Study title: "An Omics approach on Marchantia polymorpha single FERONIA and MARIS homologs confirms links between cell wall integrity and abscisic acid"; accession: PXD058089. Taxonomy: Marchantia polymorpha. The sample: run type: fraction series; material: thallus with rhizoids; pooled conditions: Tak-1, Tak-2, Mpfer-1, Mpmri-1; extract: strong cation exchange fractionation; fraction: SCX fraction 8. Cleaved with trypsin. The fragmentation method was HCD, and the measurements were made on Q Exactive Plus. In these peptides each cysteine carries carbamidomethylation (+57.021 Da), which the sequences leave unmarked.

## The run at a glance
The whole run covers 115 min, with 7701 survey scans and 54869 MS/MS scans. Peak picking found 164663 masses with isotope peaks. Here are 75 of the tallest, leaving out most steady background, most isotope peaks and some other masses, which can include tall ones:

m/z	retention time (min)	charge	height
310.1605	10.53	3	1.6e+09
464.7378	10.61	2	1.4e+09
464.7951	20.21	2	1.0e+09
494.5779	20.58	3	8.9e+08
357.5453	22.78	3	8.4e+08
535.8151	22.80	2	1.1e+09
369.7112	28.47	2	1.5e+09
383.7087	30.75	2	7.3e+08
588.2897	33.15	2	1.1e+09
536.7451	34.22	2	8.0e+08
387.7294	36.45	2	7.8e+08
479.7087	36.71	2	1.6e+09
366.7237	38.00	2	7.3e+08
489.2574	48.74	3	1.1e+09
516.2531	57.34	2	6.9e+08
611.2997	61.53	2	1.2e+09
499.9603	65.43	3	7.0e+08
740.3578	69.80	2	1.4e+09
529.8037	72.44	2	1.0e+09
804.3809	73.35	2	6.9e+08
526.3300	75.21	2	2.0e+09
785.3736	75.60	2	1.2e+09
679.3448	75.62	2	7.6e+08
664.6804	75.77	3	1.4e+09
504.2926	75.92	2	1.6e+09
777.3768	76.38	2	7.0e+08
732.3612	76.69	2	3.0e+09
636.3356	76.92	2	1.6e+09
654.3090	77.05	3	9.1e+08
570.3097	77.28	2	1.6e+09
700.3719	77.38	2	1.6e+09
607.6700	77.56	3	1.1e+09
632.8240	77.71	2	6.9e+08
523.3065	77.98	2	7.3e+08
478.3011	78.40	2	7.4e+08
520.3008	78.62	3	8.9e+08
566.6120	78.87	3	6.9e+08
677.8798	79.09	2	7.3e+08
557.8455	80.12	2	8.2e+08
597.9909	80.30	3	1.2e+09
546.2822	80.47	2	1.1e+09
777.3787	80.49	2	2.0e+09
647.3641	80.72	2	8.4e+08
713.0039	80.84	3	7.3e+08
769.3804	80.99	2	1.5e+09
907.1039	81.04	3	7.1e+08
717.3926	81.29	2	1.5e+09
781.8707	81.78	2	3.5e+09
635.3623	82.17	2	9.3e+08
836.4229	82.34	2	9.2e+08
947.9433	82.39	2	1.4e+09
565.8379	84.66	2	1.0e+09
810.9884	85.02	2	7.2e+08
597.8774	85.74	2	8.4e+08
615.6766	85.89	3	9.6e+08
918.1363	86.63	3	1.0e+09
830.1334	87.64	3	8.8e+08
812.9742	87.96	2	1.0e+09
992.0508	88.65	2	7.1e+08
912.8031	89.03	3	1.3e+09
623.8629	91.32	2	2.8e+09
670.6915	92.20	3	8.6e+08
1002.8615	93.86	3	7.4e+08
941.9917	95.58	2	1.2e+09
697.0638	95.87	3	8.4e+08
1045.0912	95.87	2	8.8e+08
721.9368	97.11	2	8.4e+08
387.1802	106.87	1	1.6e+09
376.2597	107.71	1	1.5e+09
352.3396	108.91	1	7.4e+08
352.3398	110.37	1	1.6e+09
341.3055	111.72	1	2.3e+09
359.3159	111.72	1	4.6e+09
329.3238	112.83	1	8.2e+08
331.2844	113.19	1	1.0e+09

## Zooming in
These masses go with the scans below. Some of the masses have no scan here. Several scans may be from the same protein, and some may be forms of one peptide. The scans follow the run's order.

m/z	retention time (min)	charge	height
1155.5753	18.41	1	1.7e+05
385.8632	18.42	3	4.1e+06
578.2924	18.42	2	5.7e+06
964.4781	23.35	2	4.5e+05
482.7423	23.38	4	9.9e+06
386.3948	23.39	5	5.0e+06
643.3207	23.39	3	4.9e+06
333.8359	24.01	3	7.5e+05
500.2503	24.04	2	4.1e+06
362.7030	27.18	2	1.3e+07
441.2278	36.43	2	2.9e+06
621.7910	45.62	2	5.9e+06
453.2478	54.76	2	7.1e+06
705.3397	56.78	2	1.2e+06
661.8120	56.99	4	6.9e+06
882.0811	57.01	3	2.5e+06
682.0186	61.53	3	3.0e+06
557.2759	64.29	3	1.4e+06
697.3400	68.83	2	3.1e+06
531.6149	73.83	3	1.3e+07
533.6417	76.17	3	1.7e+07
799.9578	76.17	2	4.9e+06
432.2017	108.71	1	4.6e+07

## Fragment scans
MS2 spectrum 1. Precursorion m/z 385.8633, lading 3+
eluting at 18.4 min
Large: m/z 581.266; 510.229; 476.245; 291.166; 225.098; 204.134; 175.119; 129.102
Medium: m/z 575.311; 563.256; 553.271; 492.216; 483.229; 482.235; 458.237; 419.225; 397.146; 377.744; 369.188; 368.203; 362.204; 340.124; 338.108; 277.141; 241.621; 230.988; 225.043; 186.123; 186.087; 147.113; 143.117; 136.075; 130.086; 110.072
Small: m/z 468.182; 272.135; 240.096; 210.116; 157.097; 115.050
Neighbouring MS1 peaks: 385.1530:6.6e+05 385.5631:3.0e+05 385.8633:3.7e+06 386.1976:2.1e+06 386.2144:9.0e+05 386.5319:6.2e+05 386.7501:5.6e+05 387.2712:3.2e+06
ID: SHDGLAVGGASGK, 99%
Protein: Phosphatidylinositol-3,4,5-trisphosphate 3-phosphatase (AXG93_369s1460, A0A176VU73)
Matched peaks: 476.245 = y_6; 581.266 = b_6; 510.229 = b_5; 291.166 = y_3; 204.134 = y_2; 129.102 = y_1-H2O; 225.098 = b_2; 419.225 = y_5; 110.072 = Imm-H; 397.146 = b_4; 482.235 = a_5; 147.113 = y_1; 563.256 = b_6-H2O; 575.311 = y_7; 553.271 = a_6; 362.204 = y_4; 130.086 = y_1-NH3; 340.124 = b_3; 186.123 = y_2-H2O; 186.087 = internal GGA; 458.237 = y_6-H2O; 492.216 = b_5-H2O; 157.097 = internal VG; 115.050 = internal GG; 210.116 = y_5++

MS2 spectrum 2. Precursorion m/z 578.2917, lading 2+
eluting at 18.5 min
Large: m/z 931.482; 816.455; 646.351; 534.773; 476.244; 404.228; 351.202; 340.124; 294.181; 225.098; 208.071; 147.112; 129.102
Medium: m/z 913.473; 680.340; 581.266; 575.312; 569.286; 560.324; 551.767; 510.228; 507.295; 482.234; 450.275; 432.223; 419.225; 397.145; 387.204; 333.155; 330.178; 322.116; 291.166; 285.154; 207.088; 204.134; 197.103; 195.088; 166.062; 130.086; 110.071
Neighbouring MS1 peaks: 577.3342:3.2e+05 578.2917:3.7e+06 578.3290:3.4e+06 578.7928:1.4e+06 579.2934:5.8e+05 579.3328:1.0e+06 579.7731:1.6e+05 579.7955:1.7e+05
Same neutral mass as scan 1, at another charge and at about the same time. Recurring here: scan 1's b_5, b_6, y_1, y_2, y_3, y_5, y_6 and y_7.
ID: SHDGLAVGGASGK, 99%
Protein: Phosphatidylinositol-3,4,5-trisphosphate 3-phosphatase (AXG93_369s1460, A0A176VU73)
Matched peaks: 225.098 = b_2; 931.482 = y_11; 476.244 = y_6; 816.455 = y_10; 129.102 = y_1-H2O; 646.351 = y_8; 147.112 = y_1; 340.124 = b_3; 534.773 = y_12++; 285.154 = internal AVGG; 197.103 = a_2; 575.312 = y_7; 291.166 = y_3; 204.134 = y_2; 581.266 = b_6; 482.234 = a_5; 397.145 = b_4; 569.286 = precursor-H2O++; 510.228 = b_5; 680.340 = b_7; 110.071 = Imm-H; 419.225 = y_5; 130.086 = y_1-NH3; 322.116 = b_3-H2O; 207.088 = b_2-H2O; 913.473 = y_11-H2O

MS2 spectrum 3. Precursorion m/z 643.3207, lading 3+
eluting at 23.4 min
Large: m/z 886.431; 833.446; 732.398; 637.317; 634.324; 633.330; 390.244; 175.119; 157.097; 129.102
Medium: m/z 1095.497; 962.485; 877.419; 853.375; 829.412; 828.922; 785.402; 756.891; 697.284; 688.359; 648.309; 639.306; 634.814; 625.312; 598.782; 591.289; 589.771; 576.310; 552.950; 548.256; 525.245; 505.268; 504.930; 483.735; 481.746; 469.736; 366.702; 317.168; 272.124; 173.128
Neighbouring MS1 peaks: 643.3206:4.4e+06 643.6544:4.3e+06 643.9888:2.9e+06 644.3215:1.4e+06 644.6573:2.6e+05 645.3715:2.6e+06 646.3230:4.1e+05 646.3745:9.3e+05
ID: GVDSGHGDKIETVGADSKR, 99%
Protein: Phosphatidylinositol-3,4,5-trisphosphate 3-phosphatase (AXG93_369s1460, A0A176VU73)
Matched peaks: 633.330 = y_6; 129.102 = a_2; 833.446 = y_8; 886.431 = y_17++; 732.398 = y_7; 637.317 = precursor-H2O+++; 157.097 = b_2; 175.119 = y_1; 390.244 = y_3; 962.485 = y_9; 591.289 = y_17+++; 576.310 = y_5; 598.782 = b_12++; 505.268 = y_4; 548.256 = b_11++; 589.771 = b_12-H2O++; 853.375 = b_9; 828.922 = y_16++; 648.309 = b_13++; 639.306 = b_13-H2O++; 785.402 = y_15++; 756.891 = y_14++; 1095.497 = b_11; 483.735 = b_10++; 688.359 = y_13++; 366.702 = y_7++; 272.124 = b_3; 552.950 = y_16+++; 317.168 = y_6++; 481.746 = y_9++; 877.419 = b_18++

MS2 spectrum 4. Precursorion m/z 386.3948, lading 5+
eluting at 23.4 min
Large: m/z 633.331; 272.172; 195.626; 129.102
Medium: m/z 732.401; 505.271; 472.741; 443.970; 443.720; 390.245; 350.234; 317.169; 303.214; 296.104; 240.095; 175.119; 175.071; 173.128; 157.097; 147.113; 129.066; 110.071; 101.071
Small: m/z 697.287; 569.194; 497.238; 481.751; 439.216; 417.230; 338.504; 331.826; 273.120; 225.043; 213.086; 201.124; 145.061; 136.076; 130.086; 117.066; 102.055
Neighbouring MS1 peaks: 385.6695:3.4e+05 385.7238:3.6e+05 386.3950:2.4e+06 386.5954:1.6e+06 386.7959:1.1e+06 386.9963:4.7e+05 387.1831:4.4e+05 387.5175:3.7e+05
The same neutral mass as scan 3, at another charge and at about the same time. Shared peaks include that scan's b_2, y_1, y_3, y_4, y_6, y_6++, y_7 and y_9++.
ID: GVDSGHGDKIETVGADSKR, 99%
Protein: Phosphatidylinositol-3,4,5-trisphosphate 3-phosphatase (AXG93_369s1460, A0A176VU73)
Matched peaks: 129.102 = a_2; 195.626 = y_3++; 633.331 = y_6; 175.119 = y_1; 157.097 = b_2; 110.071 = Imm-H; 390.245 = y_3; 173.128 = internal TV-CO; 505.271 = y_4; 317.169 = y_6++; 303.214 = y_2; 472.741 = y_9-H2O++; 101.071 = internal GA-CO; 732.401 = y_7; 129.066 = internal GA; 117.066 = internal SG-CO; 201.124 = internal TV; 481.751 = y_9++; 417.230 = y_8++; 145.061 = internal SG; 102.055 = Imm-E

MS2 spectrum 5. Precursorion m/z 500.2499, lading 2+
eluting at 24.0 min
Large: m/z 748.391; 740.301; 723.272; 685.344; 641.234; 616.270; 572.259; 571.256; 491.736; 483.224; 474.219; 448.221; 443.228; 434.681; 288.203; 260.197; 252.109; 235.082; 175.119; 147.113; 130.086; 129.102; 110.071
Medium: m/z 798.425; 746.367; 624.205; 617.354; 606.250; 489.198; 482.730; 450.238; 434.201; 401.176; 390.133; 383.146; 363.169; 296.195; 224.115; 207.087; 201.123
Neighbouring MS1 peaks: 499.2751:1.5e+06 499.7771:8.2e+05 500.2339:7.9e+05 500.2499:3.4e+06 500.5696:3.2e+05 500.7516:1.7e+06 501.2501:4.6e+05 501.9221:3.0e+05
ID: NHMEEVIK, 99%
Protein: Phosphatidylinositol-3,4,5-trisphosphate 3-phosphatase (AXG93_369s1460, A0A176VU73)
Matched peaks: 147.113 = y_1; 252.109 = b_2; 748.391 = y_6; 110.071 = Imm-H; 491.736 = precursor-NH3++; 129.102 = y_1-H2O; 235.082 = b_2-NH3; 740.301 = b_6; 130.086 = y_1-NH3; 443.228 = y_7++; 641.234 = b_5; 260.197 = y_2; 723.272 = b_6-NH3; 617.354 = y_5; 390.133 = internal MEE; 489.198 = internal MEEV; 224.115 = a_2; 383.146 = b_3; 624.205 = b_5-NH3

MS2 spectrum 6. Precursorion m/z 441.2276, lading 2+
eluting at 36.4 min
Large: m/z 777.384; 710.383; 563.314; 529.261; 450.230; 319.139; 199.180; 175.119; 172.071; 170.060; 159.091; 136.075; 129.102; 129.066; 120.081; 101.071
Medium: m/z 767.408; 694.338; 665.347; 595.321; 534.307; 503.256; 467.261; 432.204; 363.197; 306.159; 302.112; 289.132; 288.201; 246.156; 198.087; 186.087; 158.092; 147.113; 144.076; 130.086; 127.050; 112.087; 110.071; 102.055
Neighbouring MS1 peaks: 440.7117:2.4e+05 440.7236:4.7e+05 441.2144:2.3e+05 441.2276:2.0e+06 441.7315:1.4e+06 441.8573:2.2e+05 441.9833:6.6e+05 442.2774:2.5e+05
ID: NGFLSTSR, 99%
Protein: Phosphatidylinositol-3,4,5-trisphosphate 3-phosphatase (AXG93_369s1460, A0A176VU73)
Matched peaks: 120.081 = Imm-F; 563.314 = y_5; 450.230 = y_4; 175.119 = y_1; 319.139 = b_3; 172.071 = b_2; 710.383 = y_6; 363.197 = y_3; 767.408 = y_7; 144.076 = a_2; 158.092 = y_1-NH3; 302.112 = b_3-NH3; 112.087 = Imm-R-NH3

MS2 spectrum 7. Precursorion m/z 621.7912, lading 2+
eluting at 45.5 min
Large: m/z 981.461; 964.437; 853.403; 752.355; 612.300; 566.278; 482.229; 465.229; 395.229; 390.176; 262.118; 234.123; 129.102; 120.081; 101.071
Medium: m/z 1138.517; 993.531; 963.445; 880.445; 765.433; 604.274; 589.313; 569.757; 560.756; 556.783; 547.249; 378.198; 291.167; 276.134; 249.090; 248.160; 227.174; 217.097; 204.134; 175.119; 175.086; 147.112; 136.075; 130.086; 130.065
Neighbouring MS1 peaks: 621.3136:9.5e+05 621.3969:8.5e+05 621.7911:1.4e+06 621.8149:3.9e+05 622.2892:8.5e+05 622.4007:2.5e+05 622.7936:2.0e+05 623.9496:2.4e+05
ID: NFQTWTSSSGK, 99%
Protein: Phosphatidylinositol-3,4,5-trisphosphate 3-phosphatase (AXG93_369s1460, A0A176VU73)
Matched peaks: 234.123 = a_2; 853.403 = y_8; 120.081 = Imm-F; 566.278 = y_6; 752.355 = y_7; 981.461 = y_9; 964.437 = y_9-NH3; 129.102 = y_1-H2O; 262.118 = b_2; 101.071 = Imm-Q; 465.229 = y_5; 390.176 = b_3; 482.229 = y_9-H2O++; 147.112 = y_1; 378.198 = y_4; 291.167 = y_3; 204.134 = y_2; 276.134 = internal FQ; 963.445 = y_9-H2O; 130.086 = y_1-NH3

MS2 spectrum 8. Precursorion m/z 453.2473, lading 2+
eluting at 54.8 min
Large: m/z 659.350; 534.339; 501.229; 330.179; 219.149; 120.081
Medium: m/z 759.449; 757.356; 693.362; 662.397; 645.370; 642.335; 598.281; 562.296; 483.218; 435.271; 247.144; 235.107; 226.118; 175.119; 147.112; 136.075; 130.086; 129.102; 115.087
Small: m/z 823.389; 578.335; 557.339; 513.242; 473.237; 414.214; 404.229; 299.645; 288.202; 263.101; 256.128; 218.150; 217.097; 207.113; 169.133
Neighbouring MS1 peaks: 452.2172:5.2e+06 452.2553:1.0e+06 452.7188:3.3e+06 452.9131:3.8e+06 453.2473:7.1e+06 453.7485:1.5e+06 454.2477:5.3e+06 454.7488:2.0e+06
ID: FVPSAWAK, 99%
Protein: Phosphatidylinositol-3,4,5-trisphosphate 3-phosphatase (AXG93_369s1460, A0A176VU73)
Matched peaks: 120.081 = Imm-F; 219.149 = a_2; 659.350 = y_6; 330.179 = y_6++; 129.102 = y_1-H2O; 562.296 = y_5; 147.112 = y_1; 247.144 = b_2; 130.086 = y_1-NH3; 218.150 = y_2; 513.242 = internal PSAWA; 256.128 = internal PSA; 404.229 = y_3

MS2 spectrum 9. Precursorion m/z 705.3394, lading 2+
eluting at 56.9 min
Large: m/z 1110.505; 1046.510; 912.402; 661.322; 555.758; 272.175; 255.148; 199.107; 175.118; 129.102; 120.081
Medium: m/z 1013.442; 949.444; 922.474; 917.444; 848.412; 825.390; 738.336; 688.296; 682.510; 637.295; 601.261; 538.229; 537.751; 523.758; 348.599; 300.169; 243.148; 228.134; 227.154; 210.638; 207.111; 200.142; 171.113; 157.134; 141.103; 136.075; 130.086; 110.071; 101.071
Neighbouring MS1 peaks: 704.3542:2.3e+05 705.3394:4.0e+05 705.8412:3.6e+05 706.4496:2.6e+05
ID: WLPTSSTVSM(+15.99)ER, 99%
Protein: Serine aminopeptidase S33 domain-containing protein (Mp_1g04050, A0AAF6ALB0)
Matched peaks: 555.758 = y_10++; 272.175 = a_2; 1110.505 = y_10; 1046.510 = y_10-CH4SO; 175.118 = y_1; 912.402 = y_8; 199.107 = internal PT; 300.169 = b_2; 538.229 = y_4; 825.390 = y_7; 1013.442 = y_9; 523.758 = y_10-CH4SO++; 171.113 = internal PT-CO; 848.412 = y_8-CH4SO; 637.295 = y_5; 738.336 = y_6

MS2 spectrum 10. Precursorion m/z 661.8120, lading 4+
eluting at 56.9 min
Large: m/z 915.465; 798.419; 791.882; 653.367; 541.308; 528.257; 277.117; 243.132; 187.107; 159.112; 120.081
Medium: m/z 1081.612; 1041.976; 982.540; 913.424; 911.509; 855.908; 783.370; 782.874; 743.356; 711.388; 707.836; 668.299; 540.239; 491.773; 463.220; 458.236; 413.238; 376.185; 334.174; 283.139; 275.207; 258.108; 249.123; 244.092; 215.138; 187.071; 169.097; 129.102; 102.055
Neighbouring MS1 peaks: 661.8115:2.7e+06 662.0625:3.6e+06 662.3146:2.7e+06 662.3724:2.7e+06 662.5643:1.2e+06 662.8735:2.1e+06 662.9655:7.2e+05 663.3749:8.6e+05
ID: SVFEVGEADGAPANQEQPGSFHDKK, 90%
Protein: Phosphatidylinositol-3,4,5-trisphosphate 3-phosphatase (AXG93_369s1460, A0A176VU73)
Matched peaks: 791.882 = y_14++; 159.112 = a_2; 915.465 = y_8; 528.257 = y_14+++; 120.081 = Imm-F; 277.117 = internal FE; 187.107 = b_2; 187.071 = internal GE; 275.207 = y_2; 463.220 = b_4; 743.356 = y_13++; 707.836 = y_12++; 783.370 = y_14-NH3++; 129.102 = y_1-H2O; 855.908 = y_16++; 668.299 = internal PANQEQ; 458.236 = y_8++; 283.139 = internal PAN; 913.424 = y_17++; 376.185 = internal VFE; 249.123 = internal FE-CO; 540.239 = internal PANQE; 169.097 = b_2-H2O; 782.874 = y_14-H2O++; 102.055 = Imm-E; 334.174 = b_3; 258.108 = internal QE; 1041.976 = y_20++; 244.092 = internal ADG

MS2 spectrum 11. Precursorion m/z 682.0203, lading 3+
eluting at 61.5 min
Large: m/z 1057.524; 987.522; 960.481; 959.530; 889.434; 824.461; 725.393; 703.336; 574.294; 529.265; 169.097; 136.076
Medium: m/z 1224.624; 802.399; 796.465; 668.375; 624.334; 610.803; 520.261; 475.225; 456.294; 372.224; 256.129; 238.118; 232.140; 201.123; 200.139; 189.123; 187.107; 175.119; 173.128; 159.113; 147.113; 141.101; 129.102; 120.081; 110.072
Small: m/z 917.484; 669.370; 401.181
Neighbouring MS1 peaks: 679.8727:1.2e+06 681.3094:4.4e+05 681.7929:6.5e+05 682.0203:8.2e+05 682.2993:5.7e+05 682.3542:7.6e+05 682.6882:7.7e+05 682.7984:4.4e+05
ID: none found

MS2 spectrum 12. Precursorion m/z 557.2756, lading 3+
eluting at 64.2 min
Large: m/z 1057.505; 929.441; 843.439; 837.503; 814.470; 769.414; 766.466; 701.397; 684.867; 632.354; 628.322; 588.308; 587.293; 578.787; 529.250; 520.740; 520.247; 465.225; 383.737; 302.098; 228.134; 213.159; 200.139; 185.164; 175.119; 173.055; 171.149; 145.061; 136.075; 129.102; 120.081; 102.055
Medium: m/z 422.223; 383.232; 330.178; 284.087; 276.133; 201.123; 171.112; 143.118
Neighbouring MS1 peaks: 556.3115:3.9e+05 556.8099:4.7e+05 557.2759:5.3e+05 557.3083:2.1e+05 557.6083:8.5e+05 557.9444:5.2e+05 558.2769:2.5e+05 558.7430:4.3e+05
ID: DGEIVVQCHNMVLR, 99%
Protein: CMP/dCMP-type deaminase domain-containing protein (AXG93_3472s1170, A0A176WQ98)
Matched peaks: 200.139 = internal VQ-CO; 302.098 = b_3; 578.787 = y_9++; 628.322 = y_10++; 102.055 = Imm-E; 520.740 = y_8-NH3++; 228.134 = internal VQ; 173.055 = b_2; 175.119 = y_1; 929.441 = y_7; 769.414 = y_6; 684.867 = y_11++; 465.225 = y_7++; 1057.505 = y_8; 185.164 = internal IV-CO; 632.354 = y_5; 213.159 = internal IV; 145.061 = a_2; 529.250 = y_8++; 284.087 = b_3-H2O

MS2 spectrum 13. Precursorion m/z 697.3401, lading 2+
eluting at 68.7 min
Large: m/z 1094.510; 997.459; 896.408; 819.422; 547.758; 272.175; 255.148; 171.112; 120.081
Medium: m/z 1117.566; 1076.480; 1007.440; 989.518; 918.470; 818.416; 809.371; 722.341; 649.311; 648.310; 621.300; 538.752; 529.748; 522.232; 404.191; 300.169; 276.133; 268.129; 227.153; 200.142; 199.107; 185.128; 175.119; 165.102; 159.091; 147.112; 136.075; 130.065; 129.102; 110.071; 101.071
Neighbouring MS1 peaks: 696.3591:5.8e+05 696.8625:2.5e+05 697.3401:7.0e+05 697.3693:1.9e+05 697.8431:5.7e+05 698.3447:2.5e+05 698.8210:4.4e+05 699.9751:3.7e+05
Relative to scan 9, this peptide measures about 16.00 Da lighter. Shared peaks include that scan's b_2 and y_1. Moved by the same mass: that scan's y_4 to 522.232, y_5 to 621.300, y_6 to 722.341, y_8 to 896.408, y_9 to 997.459.
ID: WLPTSSTVSMER, 99%
Protein: Serine aminopeptidase S33 domain-containing protein (Mp_1g04050, A0AAF6ALB0)
Matched peaks: 1094.510 = y_10; 547.758 = y_10++; 272.175 = a_2; 896.408 = y_8; 997.459 = y_9; 171.112 = internal PT-CO; 199.107 = internal PT; 175.119 = y_1; 300.169 = b_2; 809.371 = y_7; 621.300 = y_5; 522.232 = y_4; 722.341 = y_6; 159.091 = Imm-W; 538.752 = y_10-H2O++

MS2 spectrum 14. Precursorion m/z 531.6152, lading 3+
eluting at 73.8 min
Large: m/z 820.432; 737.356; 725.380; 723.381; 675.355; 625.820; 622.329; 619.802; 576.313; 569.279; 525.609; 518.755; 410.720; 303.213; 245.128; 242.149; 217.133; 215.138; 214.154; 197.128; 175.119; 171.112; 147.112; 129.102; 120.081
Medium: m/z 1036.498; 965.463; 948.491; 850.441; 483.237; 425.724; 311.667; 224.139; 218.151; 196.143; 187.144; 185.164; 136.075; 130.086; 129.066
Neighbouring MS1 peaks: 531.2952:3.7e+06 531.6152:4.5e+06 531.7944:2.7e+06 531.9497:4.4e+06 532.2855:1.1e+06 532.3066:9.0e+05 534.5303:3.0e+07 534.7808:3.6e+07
ID: QILTTADLDGFDKR, 99%
Protein: Phosphatidylinositol-3,4,5-trisphosphate 3-phosphatase (AXG93_369s1460, A0A176VU73)
Matched peaks: 303.213 = y_2; 214.154 = a_2; 622.329 = y_5; 737.356 = y_6; 569.279 = y_10++; 725.380 = b_7-H2O; 242.149 = b_2; 619.802 = y_11++; 525.609 = precursor-H2O+++; 518.755 = y_9++; 120.081 = Imm-F; 175.119 = y_1; 311.667 = y_5++; 965.463 = y_8; 425.724 = y_7++; 850.441 = y_7; 224.139 = b_2-H2O; 1036.498 = y_9; 483.237 = y_8++

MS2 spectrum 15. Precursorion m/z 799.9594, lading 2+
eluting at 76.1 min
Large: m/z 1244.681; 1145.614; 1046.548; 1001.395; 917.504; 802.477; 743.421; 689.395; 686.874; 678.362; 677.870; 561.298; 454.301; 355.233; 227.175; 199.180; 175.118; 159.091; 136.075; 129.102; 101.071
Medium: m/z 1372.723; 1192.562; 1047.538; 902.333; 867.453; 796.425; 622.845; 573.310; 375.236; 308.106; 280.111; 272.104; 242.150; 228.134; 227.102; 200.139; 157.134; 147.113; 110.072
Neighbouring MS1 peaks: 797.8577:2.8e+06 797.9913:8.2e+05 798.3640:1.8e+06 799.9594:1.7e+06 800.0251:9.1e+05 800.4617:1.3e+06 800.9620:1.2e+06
ID: LLQVVEDLKGETVR, 99%
Protein: Strictosidine synthase conserved region domain-containing protein (AXG93_2772s1150, A0A176WIK1)
Matched peaks: 1145.614 = y_10; 355.233 = b_3; 1046.548 = y_9; 686.874 = y_12++; 1244.681 = y_11; 678.362 = y_12-NH3++; 101.071 = Imm-Q; 199.180 = a_2; 561.298 = y_5; 917.504 = y_8; 454.301 = b_4; 227.175 = b_2; 743.421 = y_13++; 677.870 = y_12-H2O++; 175.118 = y_1; 802.477 = y_7; 689.395 = y_6; 573.310 = y_10++; 228.134 = internal QV; 622.845 = y_11++; 200.139 = internal QV-CO; 242.150 = internal LQ; 375.236 = y_3

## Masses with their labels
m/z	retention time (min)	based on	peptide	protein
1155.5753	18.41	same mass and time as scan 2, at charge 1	SHDGLAVGGASGK	Phosphatidylinositol-3,4,5-trisphosphate 3-phosphatase (A0A176VU73)
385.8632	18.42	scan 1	SHDGLAVGGASGK	Phosphatidylinositol-3,4,5-trisphosphate 3-phosphatase (A0A176VU73)
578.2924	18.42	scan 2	SHDGLAVGGASGK	Phosphatidylinositol-3,4,5-trisphosphate 3-phosphatase (A0A176VU73)
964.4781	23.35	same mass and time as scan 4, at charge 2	GVDSGHGDKIETVGADSKR	Phosphatidylinositol-3,4,5-trisphosphate 3-phosphatase (A0A176VU73)
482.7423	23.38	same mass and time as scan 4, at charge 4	GVDSGHGDKIETVGADSKR	Phosphatidylinositol-3,4,5-trisphosphate 3-phosphatase (A0A176VU73)
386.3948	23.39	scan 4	GVDSGHGDKIETVGADSKR	Phosphatidylinositol-3,4,5-trisphosphate 3-phosphatase (A0A176VU73)
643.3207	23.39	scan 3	GVDSGHGDKIETVGADSKR	Phosphatidylinositol-3,4,5-trisphosphate 3-phosphatase (A0A176VU73)
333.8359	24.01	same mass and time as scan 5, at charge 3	NHMEEVIK	Phosphatidylinositol-3,4,5-trisphosphate 3-phosphatase (A0A176VU73)
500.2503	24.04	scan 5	NHMEEVIK	Phosphatidylinositol-3,4,5-trisphosphate 3-phosphatase (A0A176VU73)
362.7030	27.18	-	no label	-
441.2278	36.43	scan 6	NGFLSTSR	Phosphatidylinositol-3,4,5-trisphosphate 3-phosphatase (A0A176VU73)
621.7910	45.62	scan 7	NFQTWTSSSGK	Phosphatidylinositol-3,4,5-trisphosphate 3-phosphatase (A0A176VU73)
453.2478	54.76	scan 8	FVPSAWAK	Phosphatidylinositol-3,4,5-trisphosphate 3-phosphatase (A0A176VU73)
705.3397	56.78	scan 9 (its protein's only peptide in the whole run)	WLPTSSTVSM(+15.99)ER	Serine aminopeptidase S33 domain-containing protein (A0AAF6ALB0) (rests on one peptide)
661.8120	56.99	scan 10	SVFEVGEADGAPANQEQPGSFHDKK	Phosphatidylinositol-3,4,5-trisphosphate 3-phosphatase (A0A176VU73)
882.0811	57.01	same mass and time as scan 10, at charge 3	SVFEVGEADGAPANQEQPGSFHDKK	Phosphatidylinositol-3,4,5-trisphosphate 3-phosphatase (A0A176VU73)
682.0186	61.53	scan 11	no label	-
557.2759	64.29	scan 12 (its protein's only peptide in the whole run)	DGEIVVQCHNMVLR	CMP/dCMP-type deaminase domain-containing protein (A0A176WQ98) (rests on one peptide)
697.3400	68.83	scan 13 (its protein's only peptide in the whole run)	WLPTSSTVSMER	Serine aminopeptidase S33 domain-containing protein (A0AAF6ALB0) (rests on one peptide)
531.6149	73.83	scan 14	QILTTADLDGFDKR	Phosphatidylinositol-3,4,5-trisphosphate 3-phosphatase (A0A176VU73)
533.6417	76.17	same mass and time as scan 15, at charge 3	LLQVVEDLKGETVR	Strictosidine synthase conserved region domain-containing protein (A0A176WIK1)
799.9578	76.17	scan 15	LLQVVEDLKGETVR	Strictosidine synthase conserved region domain-containing protein (A0A176WIK1)
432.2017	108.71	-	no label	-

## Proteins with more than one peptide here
- Scans 1, 2, 3, 4, 5, 6, 7, 8, 10 and 14: 8 peptides of Phosphatidylinositol-3,4,5-trisphosphate 3-phosphatase (AXG93_369s1460, A0A176VU73). These scans cover residues 64-82, 144-151, 212-219, 454-467, 637-649, 655-679 and 687-705 of its 746 residues.